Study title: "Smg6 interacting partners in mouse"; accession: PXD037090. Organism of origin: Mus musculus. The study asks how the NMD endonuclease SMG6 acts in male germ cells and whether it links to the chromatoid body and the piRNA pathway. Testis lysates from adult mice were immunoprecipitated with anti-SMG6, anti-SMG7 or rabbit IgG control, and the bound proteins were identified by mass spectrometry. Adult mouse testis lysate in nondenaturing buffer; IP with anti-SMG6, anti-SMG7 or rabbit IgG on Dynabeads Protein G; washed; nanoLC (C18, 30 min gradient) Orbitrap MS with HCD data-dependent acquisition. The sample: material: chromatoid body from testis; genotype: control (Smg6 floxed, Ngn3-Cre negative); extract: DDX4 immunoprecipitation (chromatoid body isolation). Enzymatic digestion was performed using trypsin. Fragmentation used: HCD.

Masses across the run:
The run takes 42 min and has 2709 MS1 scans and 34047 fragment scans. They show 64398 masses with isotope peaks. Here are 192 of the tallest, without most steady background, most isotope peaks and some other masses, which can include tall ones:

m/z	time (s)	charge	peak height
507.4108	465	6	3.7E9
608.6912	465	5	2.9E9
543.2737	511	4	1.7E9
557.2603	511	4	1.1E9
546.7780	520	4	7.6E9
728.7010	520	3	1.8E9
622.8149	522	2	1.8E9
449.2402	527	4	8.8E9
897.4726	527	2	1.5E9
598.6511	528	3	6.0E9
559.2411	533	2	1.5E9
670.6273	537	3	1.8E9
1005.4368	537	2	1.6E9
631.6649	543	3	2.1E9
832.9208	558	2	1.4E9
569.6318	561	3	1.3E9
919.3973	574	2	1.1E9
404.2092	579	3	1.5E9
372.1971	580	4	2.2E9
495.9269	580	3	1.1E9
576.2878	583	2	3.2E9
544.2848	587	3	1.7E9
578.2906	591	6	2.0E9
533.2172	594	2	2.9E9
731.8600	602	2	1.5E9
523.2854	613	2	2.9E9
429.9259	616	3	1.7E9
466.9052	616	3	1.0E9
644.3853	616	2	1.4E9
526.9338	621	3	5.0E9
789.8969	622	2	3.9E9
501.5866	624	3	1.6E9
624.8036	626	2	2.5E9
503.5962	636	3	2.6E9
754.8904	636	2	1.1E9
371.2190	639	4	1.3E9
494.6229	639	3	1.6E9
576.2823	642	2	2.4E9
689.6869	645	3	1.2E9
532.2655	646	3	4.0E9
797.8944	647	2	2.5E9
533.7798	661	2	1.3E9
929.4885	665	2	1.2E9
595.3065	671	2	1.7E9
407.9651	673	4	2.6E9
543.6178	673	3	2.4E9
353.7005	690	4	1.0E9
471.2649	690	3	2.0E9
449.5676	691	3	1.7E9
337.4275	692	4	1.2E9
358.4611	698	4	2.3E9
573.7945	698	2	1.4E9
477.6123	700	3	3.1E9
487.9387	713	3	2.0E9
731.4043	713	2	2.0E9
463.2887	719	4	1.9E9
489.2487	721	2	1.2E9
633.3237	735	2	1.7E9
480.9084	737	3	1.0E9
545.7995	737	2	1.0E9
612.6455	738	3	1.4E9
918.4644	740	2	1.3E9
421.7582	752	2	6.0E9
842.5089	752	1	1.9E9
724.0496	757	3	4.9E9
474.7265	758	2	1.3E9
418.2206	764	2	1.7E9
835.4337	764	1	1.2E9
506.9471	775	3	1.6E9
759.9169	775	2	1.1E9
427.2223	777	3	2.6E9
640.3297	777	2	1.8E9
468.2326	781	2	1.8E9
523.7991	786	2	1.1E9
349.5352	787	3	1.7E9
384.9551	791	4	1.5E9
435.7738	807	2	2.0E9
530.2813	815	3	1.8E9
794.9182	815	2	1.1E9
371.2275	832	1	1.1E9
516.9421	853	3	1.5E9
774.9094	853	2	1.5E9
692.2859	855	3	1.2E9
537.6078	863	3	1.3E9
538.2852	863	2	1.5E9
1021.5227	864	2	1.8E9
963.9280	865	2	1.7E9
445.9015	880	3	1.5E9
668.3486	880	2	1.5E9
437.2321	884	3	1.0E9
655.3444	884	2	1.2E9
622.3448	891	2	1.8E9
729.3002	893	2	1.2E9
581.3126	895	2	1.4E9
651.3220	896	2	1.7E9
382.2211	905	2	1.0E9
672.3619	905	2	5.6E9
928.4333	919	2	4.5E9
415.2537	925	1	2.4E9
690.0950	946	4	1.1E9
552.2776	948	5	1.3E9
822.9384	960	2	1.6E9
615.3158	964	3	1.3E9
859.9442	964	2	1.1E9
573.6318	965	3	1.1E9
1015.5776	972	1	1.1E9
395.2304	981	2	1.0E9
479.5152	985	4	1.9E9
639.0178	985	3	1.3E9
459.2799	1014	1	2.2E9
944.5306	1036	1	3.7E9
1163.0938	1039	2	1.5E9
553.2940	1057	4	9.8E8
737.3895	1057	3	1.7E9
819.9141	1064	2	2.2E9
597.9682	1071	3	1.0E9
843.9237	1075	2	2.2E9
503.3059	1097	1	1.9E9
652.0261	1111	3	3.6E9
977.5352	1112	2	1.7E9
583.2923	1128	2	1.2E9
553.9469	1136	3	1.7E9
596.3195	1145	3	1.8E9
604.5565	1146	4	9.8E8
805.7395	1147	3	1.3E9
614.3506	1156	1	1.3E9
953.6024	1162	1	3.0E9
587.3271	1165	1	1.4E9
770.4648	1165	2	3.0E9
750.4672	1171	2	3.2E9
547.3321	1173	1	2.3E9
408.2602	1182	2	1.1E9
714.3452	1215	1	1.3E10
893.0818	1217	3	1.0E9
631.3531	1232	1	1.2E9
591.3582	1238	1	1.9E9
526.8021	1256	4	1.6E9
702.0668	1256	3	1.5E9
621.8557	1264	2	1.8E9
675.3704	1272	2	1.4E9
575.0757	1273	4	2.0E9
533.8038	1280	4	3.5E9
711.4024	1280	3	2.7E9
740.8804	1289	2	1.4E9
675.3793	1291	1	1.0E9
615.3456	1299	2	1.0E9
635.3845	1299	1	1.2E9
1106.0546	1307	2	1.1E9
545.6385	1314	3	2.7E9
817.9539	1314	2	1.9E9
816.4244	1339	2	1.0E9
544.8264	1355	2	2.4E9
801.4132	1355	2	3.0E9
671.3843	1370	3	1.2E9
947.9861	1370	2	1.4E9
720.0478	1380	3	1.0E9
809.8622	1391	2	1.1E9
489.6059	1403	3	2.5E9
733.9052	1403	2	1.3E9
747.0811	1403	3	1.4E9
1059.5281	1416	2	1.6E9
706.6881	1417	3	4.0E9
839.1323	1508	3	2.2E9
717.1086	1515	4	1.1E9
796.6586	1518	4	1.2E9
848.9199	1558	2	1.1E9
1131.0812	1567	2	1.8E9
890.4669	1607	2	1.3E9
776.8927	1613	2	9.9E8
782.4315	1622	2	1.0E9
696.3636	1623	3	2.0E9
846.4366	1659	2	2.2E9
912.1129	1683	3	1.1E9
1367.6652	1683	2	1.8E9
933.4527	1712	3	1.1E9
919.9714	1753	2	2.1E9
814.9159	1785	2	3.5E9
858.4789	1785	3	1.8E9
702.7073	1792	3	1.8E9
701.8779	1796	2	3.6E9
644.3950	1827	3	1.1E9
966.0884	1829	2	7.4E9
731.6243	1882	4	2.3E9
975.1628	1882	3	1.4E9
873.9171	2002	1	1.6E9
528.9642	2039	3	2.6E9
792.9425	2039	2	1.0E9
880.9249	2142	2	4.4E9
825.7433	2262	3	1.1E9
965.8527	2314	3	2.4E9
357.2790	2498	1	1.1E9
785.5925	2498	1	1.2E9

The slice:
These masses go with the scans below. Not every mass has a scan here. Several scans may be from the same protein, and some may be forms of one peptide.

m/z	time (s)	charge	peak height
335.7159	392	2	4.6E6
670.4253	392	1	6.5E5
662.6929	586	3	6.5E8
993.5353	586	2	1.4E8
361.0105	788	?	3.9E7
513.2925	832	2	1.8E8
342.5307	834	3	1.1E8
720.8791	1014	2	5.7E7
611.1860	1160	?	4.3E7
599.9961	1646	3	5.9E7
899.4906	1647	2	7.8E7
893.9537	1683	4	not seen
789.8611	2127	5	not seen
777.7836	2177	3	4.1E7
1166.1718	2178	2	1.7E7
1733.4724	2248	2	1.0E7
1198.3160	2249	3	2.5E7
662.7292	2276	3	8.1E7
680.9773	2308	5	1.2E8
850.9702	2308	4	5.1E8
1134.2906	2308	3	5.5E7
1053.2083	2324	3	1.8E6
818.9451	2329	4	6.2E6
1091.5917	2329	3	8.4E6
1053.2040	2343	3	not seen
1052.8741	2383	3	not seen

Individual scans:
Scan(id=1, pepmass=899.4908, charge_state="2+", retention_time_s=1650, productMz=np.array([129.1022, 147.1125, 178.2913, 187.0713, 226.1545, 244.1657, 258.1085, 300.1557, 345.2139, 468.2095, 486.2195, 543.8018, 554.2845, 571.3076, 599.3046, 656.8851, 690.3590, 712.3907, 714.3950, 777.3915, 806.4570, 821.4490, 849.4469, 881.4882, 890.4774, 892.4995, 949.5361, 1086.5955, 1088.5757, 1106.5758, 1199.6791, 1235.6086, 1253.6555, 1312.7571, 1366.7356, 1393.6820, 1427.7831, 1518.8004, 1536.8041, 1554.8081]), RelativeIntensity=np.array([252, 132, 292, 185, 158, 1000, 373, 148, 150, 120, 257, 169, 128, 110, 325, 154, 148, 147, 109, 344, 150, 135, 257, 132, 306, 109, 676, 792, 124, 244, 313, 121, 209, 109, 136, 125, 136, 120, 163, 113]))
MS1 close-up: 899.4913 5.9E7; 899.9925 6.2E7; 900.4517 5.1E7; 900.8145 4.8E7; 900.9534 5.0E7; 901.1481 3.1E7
Candidate: GEALDLLHGSLFLSTPK [99%]
Source protein: L-lactate dehydrogenase C chain (Ldhc, P00342)
Marked peaks: 129.1022 = y1-H2O; 147.1125 = y1; 187.0713 = b2; 226.1545 = y2-H2O; 244.1657 = y2; 258.1085 = b3; 300.1557 = int(ALD); 345.2139 = y3; 468.2095 = b5-H2O; 486.2195 = b5; 543.8018 = y10^2; 571.3076 = a6; 599.3046 = b6; 656.8851 = y12^2; 712.3907 = b7; 714.3950 = y13^2; 806.4570 = y15^2; 821.4490 = a8; 849.4469 = b8; 890.4774 = precursor-H2O^2; 949.5361 = y9; 1086.5955 = y10; 1088.5757 = b11-H2O; 1106.5758 = b11; 1199.6791 = y11; 1253.6555 = b12; 1312.7571 = y12; 1366.7356 = b13; 1427.7831 = y13; 1536.8041 = b15-H2O; 1554.8081 = b15

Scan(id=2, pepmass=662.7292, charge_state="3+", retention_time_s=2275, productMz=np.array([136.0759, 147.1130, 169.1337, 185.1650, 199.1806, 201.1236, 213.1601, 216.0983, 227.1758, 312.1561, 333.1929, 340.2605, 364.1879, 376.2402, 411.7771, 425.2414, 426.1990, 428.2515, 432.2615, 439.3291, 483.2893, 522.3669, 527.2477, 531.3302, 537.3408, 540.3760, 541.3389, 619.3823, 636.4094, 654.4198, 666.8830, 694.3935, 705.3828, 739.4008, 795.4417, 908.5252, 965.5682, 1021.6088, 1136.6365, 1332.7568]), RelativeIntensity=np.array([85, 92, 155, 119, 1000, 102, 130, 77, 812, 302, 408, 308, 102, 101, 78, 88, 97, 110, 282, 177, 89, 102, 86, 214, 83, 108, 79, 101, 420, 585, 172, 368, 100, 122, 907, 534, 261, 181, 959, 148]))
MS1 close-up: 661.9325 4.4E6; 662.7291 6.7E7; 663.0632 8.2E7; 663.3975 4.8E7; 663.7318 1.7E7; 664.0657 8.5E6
Candidate: IIIVTNPVDILTYVVWK [99%]
Source protein: L-lactate dehydrogenase C chain (Ldhc, P00342)
Marked peaks: 136.0759 = immonium Y; 147.1130 = y1; 185.1650 = int(IV-CO); 199.1806 = a2; 201.1236 = int(VT); 213.1601 = int(IV); 216.0983 = int(TN); 227.1758 = b2; 312.1561 = int(PVD); 333.1929 = y2; 340.2605 = b3; 364.1879 = int(TYV); 425.2414 = int(PVDI); 426.1990 = int(NPVD); 428.2515 = int(IVTN); 432.2615 = y3; 439.3291 = b4; 522.3669 = b5-H2O; 531.3302 = y4; 540.3760 = b5; 636.4094 = b6-H2O; 654.4198 = b6; 666.8830 = y11^2; 694.3935 = y5; 795.4417 = y6; 908.5252 = y7; 965.5682 = b9; 1021.6088 = y8; 1136.6365 = y9; 1332.7568 = y11

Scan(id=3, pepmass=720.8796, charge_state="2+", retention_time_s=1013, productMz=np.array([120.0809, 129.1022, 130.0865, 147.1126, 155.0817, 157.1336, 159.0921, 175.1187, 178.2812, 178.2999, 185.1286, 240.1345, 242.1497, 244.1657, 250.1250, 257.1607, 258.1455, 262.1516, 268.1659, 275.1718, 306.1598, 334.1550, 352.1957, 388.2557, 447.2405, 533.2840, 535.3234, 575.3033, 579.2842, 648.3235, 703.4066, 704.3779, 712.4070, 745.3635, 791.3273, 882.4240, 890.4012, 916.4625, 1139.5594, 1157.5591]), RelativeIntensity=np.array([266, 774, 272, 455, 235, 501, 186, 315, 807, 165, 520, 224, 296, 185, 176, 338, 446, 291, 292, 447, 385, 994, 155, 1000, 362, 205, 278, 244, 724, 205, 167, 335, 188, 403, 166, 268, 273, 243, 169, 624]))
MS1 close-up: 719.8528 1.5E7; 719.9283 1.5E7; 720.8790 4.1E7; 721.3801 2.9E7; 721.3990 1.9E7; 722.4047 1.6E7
Candidate: AIVPGIVQNSPDCK [90%]
Source protein: L-lactate dehydrogenase C chain (Ldhc, P00342)
Marked peaks: 129.1022 = y1-H2O; 130.0865 = y1-NH3; 147.1126 = y1; 157.1336 = a2; 185.1286 = b2; 250.1250 = y2; 268.1659 = int(PGI); 579.2842 = y11^2; 791.3273 = y7; 890.4012 = y8; 1139.5594 = y11-H2O; 1157.5591 = y11

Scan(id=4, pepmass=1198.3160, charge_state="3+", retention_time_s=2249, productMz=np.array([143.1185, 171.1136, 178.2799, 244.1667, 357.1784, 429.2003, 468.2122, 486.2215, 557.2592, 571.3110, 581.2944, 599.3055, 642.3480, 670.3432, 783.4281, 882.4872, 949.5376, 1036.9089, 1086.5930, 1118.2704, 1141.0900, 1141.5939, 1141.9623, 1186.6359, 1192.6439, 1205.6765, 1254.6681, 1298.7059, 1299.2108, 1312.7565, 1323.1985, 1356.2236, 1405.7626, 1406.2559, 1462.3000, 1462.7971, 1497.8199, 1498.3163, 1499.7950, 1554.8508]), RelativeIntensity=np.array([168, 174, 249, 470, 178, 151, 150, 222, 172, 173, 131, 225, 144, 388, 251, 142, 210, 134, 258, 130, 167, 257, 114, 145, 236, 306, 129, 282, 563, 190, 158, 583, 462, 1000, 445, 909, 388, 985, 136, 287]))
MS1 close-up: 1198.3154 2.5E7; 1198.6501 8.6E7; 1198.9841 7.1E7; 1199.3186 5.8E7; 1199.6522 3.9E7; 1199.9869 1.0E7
Against scan 1, this peptide measures about 1794.96 Da heavier. The peaks in common include scan 1's y2, y9, y10 and y12.
Candidate: GLADELALVDADTNKLRGEALDLLHGSLFLSTPK [90%]
Source protein: L-lactate dehydrogenase C chain (Ldhc, P00342)
Marked peaks: 143.1185 = a2; 171.1136 = b2; 244.1667 = y2; 357.1784 = b4; 429.2003 = int(LADE); 468.2122 = b5-H2O; 486.2215 = b5; 571.3110 = a6; 581.2944 = b6-H2O; 599.3055 = b6; 642.3480 = a7; 670.3432 = b7; 783.4281 = b8; 882.4872 = b9; 949.5376 = y9; 1086.5930 = y10; 1141.0900 = b22^2; 1141.5939 = b22^2 iso1; 1192.6439 = precursor-NH3^3; 1205.6765 = y22^2; 1254.6681 = y23-NH3^2; 1298.7059 = y24^2; 1299.2108 = y24^2 iso1; 1312.7565 = y12; 1356.2236 = y25^2; 1405.7626 = y26^2; 1406.2559 = y26^2 iso1; 1462.3000 = y27^2; 1462.7971 = y27^2 iso1; 1497.8199 = y28^2; 1498.3163 = y28^2 iso1

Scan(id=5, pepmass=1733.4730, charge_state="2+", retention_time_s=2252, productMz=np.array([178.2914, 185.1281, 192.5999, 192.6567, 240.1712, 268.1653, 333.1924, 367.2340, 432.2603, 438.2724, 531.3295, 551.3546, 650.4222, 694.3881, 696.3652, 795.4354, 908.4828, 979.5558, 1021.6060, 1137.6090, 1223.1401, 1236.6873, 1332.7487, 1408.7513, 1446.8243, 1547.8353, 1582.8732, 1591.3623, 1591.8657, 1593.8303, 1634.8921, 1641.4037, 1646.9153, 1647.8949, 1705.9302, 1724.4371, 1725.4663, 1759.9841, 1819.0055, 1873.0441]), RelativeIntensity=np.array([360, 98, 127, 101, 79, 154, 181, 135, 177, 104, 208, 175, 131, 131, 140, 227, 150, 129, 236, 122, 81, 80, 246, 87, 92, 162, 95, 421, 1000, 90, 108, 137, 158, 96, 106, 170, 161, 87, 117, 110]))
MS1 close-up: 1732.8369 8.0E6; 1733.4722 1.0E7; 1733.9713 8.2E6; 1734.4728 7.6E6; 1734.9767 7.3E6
Candidate: AIVPGIVQNSPDC[Carbamidomethyl]KIIIVTNPVDILTYVVWK selected as M+1 [99%]
Source protein: L-lactate dehydrogenase C chain (Ldhc, P00342)
Marked peaks: 185.1281 = b2; 268.1653 = int(PGI); 333.1924 = y2; 367.2340 = int(IVPG); 432.2603 = y3; 438.2724 = b5; 531.3295 = y4; 551.3546 = b6; 650.4222 = b7; 694.3881 = y5; 795.4354 = y6; 979.5558 = b10; 1021.6060 = y8; 1332.7487 = y11; 1547.8353 = y13; 1582.8732 = y28-NH3^2; 1591.3623 = y28^2; 1591.8657 = y28^2 iso1; 1646.9153 = y14; 1705.9302 = b16; 1724.4371 = precursor-NH3^2; 1759.9841 = y15; 1819.0055 = b17

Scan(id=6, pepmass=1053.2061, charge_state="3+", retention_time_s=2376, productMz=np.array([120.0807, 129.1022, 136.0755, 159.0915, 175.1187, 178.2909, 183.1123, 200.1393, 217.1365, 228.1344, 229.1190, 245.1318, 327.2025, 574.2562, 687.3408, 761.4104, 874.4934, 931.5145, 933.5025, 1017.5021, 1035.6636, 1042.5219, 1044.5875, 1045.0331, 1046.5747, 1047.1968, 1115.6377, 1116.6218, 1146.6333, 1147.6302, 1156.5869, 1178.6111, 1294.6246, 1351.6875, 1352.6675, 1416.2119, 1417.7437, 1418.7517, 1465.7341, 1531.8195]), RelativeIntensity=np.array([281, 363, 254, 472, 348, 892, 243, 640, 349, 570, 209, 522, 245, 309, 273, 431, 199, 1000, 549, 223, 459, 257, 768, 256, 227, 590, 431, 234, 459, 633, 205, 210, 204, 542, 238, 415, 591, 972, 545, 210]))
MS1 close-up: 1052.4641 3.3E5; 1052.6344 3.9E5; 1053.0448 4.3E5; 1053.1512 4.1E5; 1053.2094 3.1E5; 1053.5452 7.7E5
Candidate: QVVEGGYEVLN[Deamidated]MKGYTSWAIGLSVTDLAR [65%]; else QVVEGGYEVLNMKGYTSWAIGLSVTDLAR selected as M+1 [10%]
The 1 Da shift has two readings: isotope or deamidation.
Source protein: L-lactate dehydrogenase C chain (Ldhc, P00342), if the peptide is right
Marked peaks for the leading candidate: 136.0755 = immonium Y; 159.0915 = immonium W; 175.1187 = y1; 200.1393 = a2; 228.1344 = b2; 229.1190 = int(VE); 327.2025 = b3; 761.4104 = y7; 874.4934 = y8; 931.5145 = y9; 1042.5219 = y19^2; 1044.5875 = y10; 1047.1968 = precursor-H2O^3; 1115.6377 = y11; 1351.6875 = y25^2; 1416.2119 = y26^2; 1465.7341 = y27^2

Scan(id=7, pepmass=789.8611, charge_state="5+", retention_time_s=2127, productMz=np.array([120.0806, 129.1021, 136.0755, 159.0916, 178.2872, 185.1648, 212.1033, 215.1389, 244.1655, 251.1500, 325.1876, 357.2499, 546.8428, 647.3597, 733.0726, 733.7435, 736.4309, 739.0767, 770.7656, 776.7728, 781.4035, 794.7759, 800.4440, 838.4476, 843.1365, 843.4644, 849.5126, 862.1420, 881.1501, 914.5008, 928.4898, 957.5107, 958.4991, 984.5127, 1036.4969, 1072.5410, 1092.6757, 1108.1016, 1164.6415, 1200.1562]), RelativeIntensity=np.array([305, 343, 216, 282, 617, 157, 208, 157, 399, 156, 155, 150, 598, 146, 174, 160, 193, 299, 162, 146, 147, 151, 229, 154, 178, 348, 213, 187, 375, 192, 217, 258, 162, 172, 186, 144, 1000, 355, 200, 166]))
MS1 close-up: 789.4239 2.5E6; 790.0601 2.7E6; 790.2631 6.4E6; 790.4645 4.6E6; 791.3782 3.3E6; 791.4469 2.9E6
Candidate: HLQLAIRNDEELNKLLGGVTIAQGGVLPNIQAVLLPK [90%]
Source protein: Histone H2AX (H2ax, P27661)
Marked peaks: 129.1021 = y1-H2O; 212.1033 = int(PN); 215.1389 = int(TI); 244.1655 = y2; 251.1500 = b2; 325.1876 = int(LPN); 357.2499 = y3; 546.8428 = y10^2; 739.0767 = b20^3; 776.7728 = b21^3; 800.4440 = b22^3; 843.1365 = b23^3; 843.4644 = b23^3 iso1; 862.1420 = b24^3; 881.1501 = b25^3; 1092.6757 = y10; 1108.1016 = b20^2; 1164.6415 = b21^2

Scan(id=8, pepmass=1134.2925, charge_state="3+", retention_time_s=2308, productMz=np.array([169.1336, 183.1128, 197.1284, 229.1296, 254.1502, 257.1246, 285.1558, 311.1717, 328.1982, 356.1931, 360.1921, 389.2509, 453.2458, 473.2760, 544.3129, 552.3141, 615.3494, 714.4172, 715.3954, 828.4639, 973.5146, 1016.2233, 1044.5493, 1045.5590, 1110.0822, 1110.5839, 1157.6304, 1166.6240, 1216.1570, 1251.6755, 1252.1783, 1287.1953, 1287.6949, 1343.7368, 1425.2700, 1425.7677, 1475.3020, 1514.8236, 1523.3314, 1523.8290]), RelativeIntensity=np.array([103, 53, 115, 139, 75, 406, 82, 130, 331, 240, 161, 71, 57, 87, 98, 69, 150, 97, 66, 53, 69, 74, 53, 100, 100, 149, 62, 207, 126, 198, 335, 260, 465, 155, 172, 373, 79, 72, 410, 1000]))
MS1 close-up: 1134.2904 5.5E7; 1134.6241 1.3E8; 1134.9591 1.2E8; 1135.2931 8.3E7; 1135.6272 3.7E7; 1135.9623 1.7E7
Candidate: VGAGAPVYLAAVLEYLTAEILELAGNAARDNKK [90%]
Source protein: Histone H2AX (H2ax, P27661) (or a close relative)
Marked peaks: 257.1246 = int(NAA); 285.1558 = b4; 328.1982 = a5; 356.1931 = b5; 360.1921 = int(PVY); 389.2509 = y3; 453.2458 = b6; 473.2760 = int(PVYL); 544.3129 = int(PVYLA); 552.3141 = b7; 615.3494 = int(PVYLAA); 828.4639 = b9; 973.5146 = y9; 1044.5493 = y10; 1045.5590 = y19^2; 1110.0822 = y20^2; 1110.5839 = y20^2 iso1; 1157.6304 = y11; 1166.6240 = y21^2; 1216.1570 = y22^2; 1251.6755 = y23^2; 1252.1783 = y23^2 iso1; 1287.1953 = y24^2; 1287.6949 = y24^2 iso1; 1343.7368 = y25^2; 1425.2700 = y26^2; 1425.7677 = y26^2 iso1; 1514.8236 = y28-NH3^2; 1523.3314 = y28^2; 1523.8290 = y28^2 iso1

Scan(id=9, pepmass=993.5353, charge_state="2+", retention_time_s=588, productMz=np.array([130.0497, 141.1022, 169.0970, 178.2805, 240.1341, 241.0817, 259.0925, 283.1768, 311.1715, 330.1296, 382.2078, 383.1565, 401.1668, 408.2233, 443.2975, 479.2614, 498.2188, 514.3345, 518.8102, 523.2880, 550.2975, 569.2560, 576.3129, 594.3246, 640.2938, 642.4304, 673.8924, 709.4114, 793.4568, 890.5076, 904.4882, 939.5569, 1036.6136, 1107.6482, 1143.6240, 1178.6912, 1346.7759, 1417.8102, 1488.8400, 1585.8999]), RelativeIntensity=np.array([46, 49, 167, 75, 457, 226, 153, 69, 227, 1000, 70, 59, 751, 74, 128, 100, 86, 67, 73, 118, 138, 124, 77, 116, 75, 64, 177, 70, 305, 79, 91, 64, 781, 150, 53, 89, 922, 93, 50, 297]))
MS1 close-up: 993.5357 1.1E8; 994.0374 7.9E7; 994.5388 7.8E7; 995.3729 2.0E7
Candidate: [Acetyl]-SEAAPAAPAAAPPAEKAPAKK [99%]
Source protein: Histone H1.2 (H1-2, P15864)
Marked peaks: 130.0497 = b1; 141.1022 = int(AP-CO); 169.0970 = int(AP); 240.1341 = int(AAP); 241.0817 = b2-H2O; 259.0925 = b2; 311.1715 = int(AAPA); 330.1296 = b3; 383.1565 = b4-H2O; 401.1668 = b4; 408.2233 = int(PAAPA); 443.2975 = y4; 479.2614 = int(PAAPAA); 498.2188 = b5; 514.3345 = y5; 518.8102 = y10^2; 523.2880 = int(PPAEK); 569.2560 = b6; 594.3246 = int(PPAEKA); 640.2938 = b7; 642.4304 = y6; 673.8924 = y14^2; 709.4114 = y15^2; 793.4568 = y17^2; 939.5569 = y9; 1036.6136 = y10; 1107.6482 = y11; 1178.6912 = y12; 1346.7759 = y14; 1417.8102 = y15; 1488.8400 = y16; 1585.8999 = y17

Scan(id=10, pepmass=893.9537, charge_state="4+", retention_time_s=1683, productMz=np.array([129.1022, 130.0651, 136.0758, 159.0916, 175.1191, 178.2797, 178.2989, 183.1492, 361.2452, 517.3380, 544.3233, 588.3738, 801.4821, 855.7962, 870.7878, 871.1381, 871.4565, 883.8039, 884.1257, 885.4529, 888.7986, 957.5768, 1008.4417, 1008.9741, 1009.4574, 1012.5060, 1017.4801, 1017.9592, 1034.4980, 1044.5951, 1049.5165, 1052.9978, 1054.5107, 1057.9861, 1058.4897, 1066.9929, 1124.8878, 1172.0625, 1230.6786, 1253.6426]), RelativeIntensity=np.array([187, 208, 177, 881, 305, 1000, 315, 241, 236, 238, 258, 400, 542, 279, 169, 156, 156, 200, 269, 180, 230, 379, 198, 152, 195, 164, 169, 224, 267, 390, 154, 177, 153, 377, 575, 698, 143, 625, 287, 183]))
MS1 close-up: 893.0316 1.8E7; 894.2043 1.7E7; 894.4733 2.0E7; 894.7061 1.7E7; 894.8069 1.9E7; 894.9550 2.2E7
Candidate: LGVNPTSCHGWVLGEHGDSSVPIWSGVNVAGVTLK [90%]
Source protein: L-lactate dehydrogenase C chain (Ldhc, P00342)
Marked peaks: 129.1022 = y1-H2O; 159.0916 = immonium W; 361.2452 = y3; 517.3380 = y5; 588.3738 = y6; 801.4821 = y8; 888.7986 = y26^3; 957.5768 = y10; 1008.4417 = b20-H2O^2; 1044.5951 = y11; 1057.9861 = b21-H2O^2; 1058.4897 = b21-NH3^2; 1066.9929 = b21^2; 1172.0625 = b23^2; 1230.6786 = y12

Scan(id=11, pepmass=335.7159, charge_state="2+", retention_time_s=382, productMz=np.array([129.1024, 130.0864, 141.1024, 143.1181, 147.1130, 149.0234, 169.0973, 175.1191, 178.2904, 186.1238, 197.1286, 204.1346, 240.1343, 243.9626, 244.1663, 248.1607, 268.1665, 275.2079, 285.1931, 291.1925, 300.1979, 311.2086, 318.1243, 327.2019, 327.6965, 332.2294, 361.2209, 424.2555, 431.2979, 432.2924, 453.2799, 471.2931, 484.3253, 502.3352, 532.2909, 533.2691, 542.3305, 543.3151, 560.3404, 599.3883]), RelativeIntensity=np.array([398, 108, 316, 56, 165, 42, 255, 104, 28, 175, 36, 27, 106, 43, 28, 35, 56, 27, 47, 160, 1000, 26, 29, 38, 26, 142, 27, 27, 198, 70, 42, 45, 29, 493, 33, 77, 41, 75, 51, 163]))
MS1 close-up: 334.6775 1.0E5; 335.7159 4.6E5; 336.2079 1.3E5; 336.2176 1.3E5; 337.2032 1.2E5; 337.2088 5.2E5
Candidate: APAVGKK [98%]
Source protein: Histone H2AX (H2ax, P27661)
Marked peaks: 129.1024 = y1-H2O; 130.0864 = y1-NH3; 141.1024 = a2; 147.1130 = y1; 169.0973 = b2; 186.1238 = int(GK); 240.1343 = b3; 268.1665 = int(PAV); 275.2079 = y2; 285.1931 = int(VGK); 300.1979 = y6^2; 327.2019 = precursor-NH3^2; 332.2294 = y3; 431.2979 = y4; 453.2799 = int(PAVGK); 502.3352 = y5; 599.3883 = y6

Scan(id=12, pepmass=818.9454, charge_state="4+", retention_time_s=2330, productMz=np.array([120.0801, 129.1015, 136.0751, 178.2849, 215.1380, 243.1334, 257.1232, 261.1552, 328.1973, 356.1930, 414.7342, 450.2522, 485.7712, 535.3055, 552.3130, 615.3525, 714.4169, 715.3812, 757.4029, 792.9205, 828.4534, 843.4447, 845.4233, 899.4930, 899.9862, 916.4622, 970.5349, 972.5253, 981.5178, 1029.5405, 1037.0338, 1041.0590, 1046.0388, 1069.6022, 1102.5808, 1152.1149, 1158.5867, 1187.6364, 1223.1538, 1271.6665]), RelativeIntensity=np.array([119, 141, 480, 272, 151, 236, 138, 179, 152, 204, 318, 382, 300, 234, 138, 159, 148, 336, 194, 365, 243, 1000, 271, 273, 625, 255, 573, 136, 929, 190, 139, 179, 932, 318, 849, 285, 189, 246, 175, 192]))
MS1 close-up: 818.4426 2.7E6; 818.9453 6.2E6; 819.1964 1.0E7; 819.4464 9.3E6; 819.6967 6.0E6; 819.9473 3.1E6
Against scan 8, the neutral mass is about 128.10 Da lighter. Shared peaks include that scan's b5, b7 and b9. Shifted by that mass, divided by the ion's charge: scan 8's y3 to 261.1552 (y2 here), y9 to 845.4233 (y8 here), y10 to 916.4622 (y9 here), y11 to 1029.5405 (y10 here), y19^2 to 981.5178 (y18^2 here).
Candidate: VGAGAPVYLAAVLEYLTAEILELAGNAARDNK [99%]
Source protein: Histone H2AX (H2ax, P27661) (or a close relative)
Marked peaks: 129.1015 = a2; 136.0751 = immonium Y; 215.1380 = int(LT); 243.1334 = int(LE); 257.1232 = int(NAA); 261.1552 = y2; 328.1973 = a5; 356.1930 = b5; 552.3130 = b7; 615.3525 = int(PVYLAA); 715.3812 = b8; 757.4029 = y14^2; 792.9205 = y15^2; 828.4534 = b9; 843.4447 = y16^2; 845.4233 = y8; 899.4930 = b10; 899.9862 = y17^2; 916.4622 = y9; 970.5349 = b11; 981.5178 = y18^2; 1029.5405 = y10; 1037.0338 = y19-H2O^2; 1046.0388 = y19^2; 1069.6022 = b12; 1102.5808 = y20^2; 1152.1149 = y21^2; 1158.5867 = y11; 1187.6364 = y22^2; 1223.1538 = y23^2; 1271.6665 = y12

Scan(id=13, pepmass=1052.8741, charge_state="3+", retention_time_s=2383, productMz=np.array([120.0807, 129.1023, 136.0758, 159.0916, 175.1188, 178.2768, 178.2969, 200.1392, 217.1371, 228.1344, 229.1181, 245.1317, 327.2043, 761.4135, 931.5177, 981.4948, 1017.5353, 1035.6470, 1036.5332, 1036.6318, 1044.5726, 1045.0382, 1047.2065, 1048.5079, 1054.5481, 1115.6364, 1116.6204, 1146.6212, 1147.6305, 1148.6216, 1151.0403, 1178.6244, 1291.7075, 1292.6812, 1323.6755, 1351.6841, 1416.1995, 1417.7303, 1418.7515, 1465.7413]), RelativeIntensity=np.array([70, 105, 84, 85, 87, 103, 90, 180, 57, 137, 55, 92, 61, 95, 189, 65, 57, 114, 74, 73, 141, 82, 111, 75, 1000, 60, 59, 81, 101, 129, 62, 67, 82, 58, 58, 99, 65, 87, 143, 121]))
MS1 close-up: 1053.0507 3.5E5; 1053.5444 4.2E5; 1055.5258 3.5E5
Candidate: QVVEGGYEVLNMKGYTSWAIGLSVTDLAR [60%]
Source protein: L-lactate dehydrogenase C chain (Ldhc, P00342), if the peptide is right
Marked peaks: 136.0758 = immonium Y; 159.0916 = immonium W; 175.1188 = y1; 200.1392 = a2; 228.1344 = b2; 327.2043 = b3; 761.4135 = y7; 931.5177 = y9; 1047.2065 = precursor-NH3^3; 1115.6364 = y11

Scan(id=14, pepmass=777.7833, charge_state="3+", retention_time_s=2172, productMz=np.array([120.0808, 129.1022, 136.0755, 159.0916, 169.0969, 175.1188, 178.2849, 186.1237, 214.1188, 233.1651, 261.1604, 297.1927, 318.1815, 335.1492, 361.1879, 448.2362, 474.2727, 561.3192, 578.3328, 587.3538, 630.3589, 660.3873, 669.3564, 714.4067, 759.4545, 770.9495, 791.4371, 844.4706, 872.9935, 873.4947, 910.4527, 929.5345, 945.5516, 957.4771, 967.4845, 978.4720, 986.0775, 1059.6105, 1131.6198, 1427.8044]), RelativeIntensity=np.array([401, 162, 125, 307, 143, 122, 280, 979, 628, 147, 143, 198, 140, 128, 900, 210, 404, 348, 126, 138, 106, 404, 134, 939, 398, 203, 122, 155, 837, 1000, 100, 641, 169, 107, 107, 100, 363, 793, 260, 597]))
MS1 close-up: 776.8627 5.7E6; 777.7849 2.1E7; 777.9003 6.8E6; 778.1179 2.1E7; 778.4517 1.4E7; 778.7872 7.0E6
Candidate: NVFLLGFIPAKADSVVVLLC[Carbamidomethyl]R [99%]
Source protein: Regulator of nonsense transcripts 1 (Upf1, Q9EPU0)
Marked peaks: 120.0808 = immonium F; 169.0969 = int(PA); 175.1188 = y1; 186.1237 = a2; 214.1188 = b2; 233.1651 = int(FL-CO); 261.1604 = int(FL); 297.1927 = int(PAK); 318.1815 = int(LGF); 335.1492 = y2; 361.1879 = b3; 448.2362 = y3; 474.2727 = b4; 561.3192 = y4; 587.3538 = b5; 630.3589 = y11^2; 660.3873 = y5; 714.4067 = y13^2; 759.4545 = y6; 770.9495 = y14^2; 791.4371 = b7; 872.9935 = y16^2; 873.4947 = y16^2 iso1; 929.5345 = y17^2; 945.5516 = y8; 986.0775 = y18^2; 1059.6105 = y19^2; 1131.6198 = y10; 1427.8044 = y13

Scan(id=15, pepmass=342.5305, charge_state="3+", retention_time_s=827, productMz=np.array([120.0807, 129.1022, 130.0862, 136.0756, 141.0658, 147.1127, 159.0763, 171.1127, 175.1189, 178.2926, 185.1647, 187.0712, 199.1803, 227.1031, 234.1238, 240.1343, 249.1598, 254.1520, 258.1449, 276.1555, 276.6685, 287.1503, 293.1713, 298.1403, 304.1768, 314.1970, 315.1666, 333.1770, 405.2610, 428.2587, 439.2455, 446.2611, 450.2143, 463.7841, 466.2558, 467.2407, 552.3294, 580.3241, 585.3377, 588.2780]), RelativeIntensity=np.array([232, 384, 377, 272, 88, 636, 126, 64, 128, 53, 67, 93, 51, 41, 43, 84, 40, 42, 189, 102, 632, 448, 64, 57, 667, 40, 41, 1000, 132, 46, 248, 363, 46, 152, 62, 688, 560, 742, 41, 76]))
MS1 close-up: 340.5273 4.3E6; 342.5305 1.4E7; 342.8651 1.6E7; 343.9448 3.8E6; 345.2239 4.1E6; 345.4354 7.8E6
Candidate: FRYLIGEK [99%]
Source protein: L-lactate dehydrogenase C chain (Ldhc, P00342)
Marked peaks: 120.0807 = immonium F; 129.1022 = y1-H2O; 130.0862 = y1-NH3; 136.0756 = immonium Y; 147.1127 = y1; 159.0763 = int(GE-CO); 171.1127 = int(IG); 187.0712 = int(GE); 234.1238 = b3^2; 258.1449 = y2-H2O; 276.1555 = y2; 287.1503 = b2-NH3; 304.1768 = b2; 315.1666 = y3-H2O; 333.1770 = y3; 439.2455 = a3; 446.2611 = y4; 450.2143 = b3-NH3; 467.2407 = b3; 552.3294 = a4; 580.3241 = b4

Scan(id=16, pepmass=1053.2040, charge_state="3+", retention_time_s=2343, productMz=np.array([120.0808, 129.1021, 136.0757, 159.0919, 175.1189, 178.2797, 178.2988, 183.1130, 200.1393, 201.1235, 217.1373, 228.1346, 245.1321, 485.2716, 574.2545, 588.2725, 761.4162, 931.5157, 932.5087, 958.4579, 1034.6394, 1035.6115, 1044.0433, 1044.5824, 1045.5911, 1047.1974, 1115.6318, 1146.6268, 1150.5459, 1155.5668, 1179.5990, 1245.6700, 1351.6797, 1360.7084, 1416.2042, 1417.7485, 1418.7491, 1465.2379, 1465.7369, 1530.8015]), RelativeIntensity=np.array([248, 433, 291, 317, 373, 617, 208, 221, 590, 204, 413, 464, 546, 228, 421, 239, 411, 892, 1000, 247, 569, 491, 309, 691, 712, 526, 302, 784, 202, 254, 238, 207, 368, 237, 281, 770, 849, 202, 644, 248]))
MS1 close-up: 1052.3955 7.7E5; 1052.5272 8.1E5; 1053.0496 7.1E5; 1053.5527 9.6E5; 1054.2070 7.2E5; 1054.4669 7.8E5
Candidate: QVVEGGYEVLN[Deamidated]MKGYTSWAIGLSVTDLAR [65%]; else QVVEGGYEVLNMKGYTSWAIGLSVTDLAR selected as M+1 [15%]
The 1 Da shift has two readings: isotope or deamidation.
Source protein: L-lactate dehydrogenase C chain (Ldhc, P00342), if the peptide is right
Marked peaks for the leading candidate: 136.0757 = immonium Y; 159.0919 = immonium W; 175.1189 = y1; 200.1393 = a2; 228.1346 = b2; 761.4162 = y7; 931.5157 = y9; 1047.1974 = precursor-H2O^3; 1351.6797 = y25^2; 1416.2042 = y26^2; 1465.7369 = y27^2

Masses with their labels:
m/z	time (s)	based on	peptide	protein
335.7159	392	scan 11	APAVGKK	H2ax
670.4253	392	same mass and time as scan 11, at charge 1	APAVGKK	H2ax
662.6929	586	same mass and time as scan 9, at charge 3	[Acetyl]-SEAAPAAPAAAPPAEKAPAKK	H1-2
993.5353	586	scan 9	[Acetyl]-SEAAPAAPAAAPPAEKAPAKK	H1-2
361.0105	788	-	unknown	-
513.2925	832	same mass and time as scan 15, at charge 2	FRYLIGEK	Ldhc
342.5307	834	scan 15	FRYLIGEK	Ldhc
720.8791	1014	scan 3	AIVPGIVQNSPDCK	Ldhc
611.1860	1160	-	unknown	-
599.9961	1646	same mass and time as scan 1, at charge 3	GEALDLLHGSLFLSTPK	Ldhc
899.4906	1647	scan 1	GEALDLLHGSLFLSTPK	Ldhc
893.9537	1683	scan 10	LGVNPTSCHGWVLGEHGDSSVPIWSGVNVAGVTLK	Ldhc
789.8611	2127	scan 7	HLQLAIRNDEELNKLLGGVTIAQGGVLPNIQAVLLPK	H2ax
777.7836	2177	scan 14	NVFLLGFIPAKADSVVVLLC[Carbamidomethyl]R	Upf1
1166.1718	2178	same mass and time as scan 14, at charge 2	NVFLLGFIPAKADSVVVLLC[Carbamidomethyl]R	Upf1
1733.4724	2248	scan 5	AIVPGIVQNSPDC[Carbamidomethyl]KIIIVTNPVDILTYVVWK selected as M+1	Ldhc
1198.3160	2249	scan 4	GLADELALVDADTNKLRGEALDLLHGSLFLSTPK	Ldhc
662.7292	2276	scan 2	IIIVTNPVDILTYVVWK	Ldhc
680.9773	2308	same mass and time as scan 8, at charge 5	VGAGAPVYLAAVLEYLTAEILELAGNAARDNKK	H2ax (or a close relative)
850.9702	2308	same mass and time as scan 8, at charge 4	VGAGAPVYLAAVLEYLTAEILELAGNAARDNKK	H2ax (or a close relative)
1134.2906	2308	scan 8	VGAGAPVYLAAVLEYLTAEILELAGNAARDNKK	H2ax (or a close relative)
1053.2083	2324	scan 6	QVVEGGYEVLN[Deamidated]MKGYTSWAIGLSVTDLAR (uncertain)	Ldhc, if the peptide is right
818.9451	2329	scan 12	VGAGAPVYLAAVLEYLTAEILELAGNAARDNK	H2ax (or a close relative)
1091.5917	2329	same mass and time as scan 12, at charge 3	VGAGAPVYLAAVLEYLTAEILELAGNAARDNK	H2ax (or a close relative)
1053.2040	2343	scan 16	QVVEGGYEVLN[Deamidated]MKGYTSWAIGLSVTDLAR (uncertain)	Ldhc, if the peptide is right
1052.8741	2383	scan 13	QVVEGGYEVLNMKGYTSWAIGLSVTDLAR (uncertain)	Ldhc, if the peptide is right

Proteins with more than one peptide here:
- Scans 1, 2, 3, 4, 5, 10 and 15: 7 peptides of L-lactate dehydrogenase C chain (Ldhc, P00342). These scans cover residues 43-76, 119-149 and 170-212 of its 332 residues. Scans 6, 13 and 16 may belong here too.
- Scans 7, 8, 11 and 12: 4 peptides of Histone H2AX (H2ax, P27661). These scans cover residues 44-76, 83-119 and 129-135 of its 143 residues. 2 of the peptides could also come from a close relative.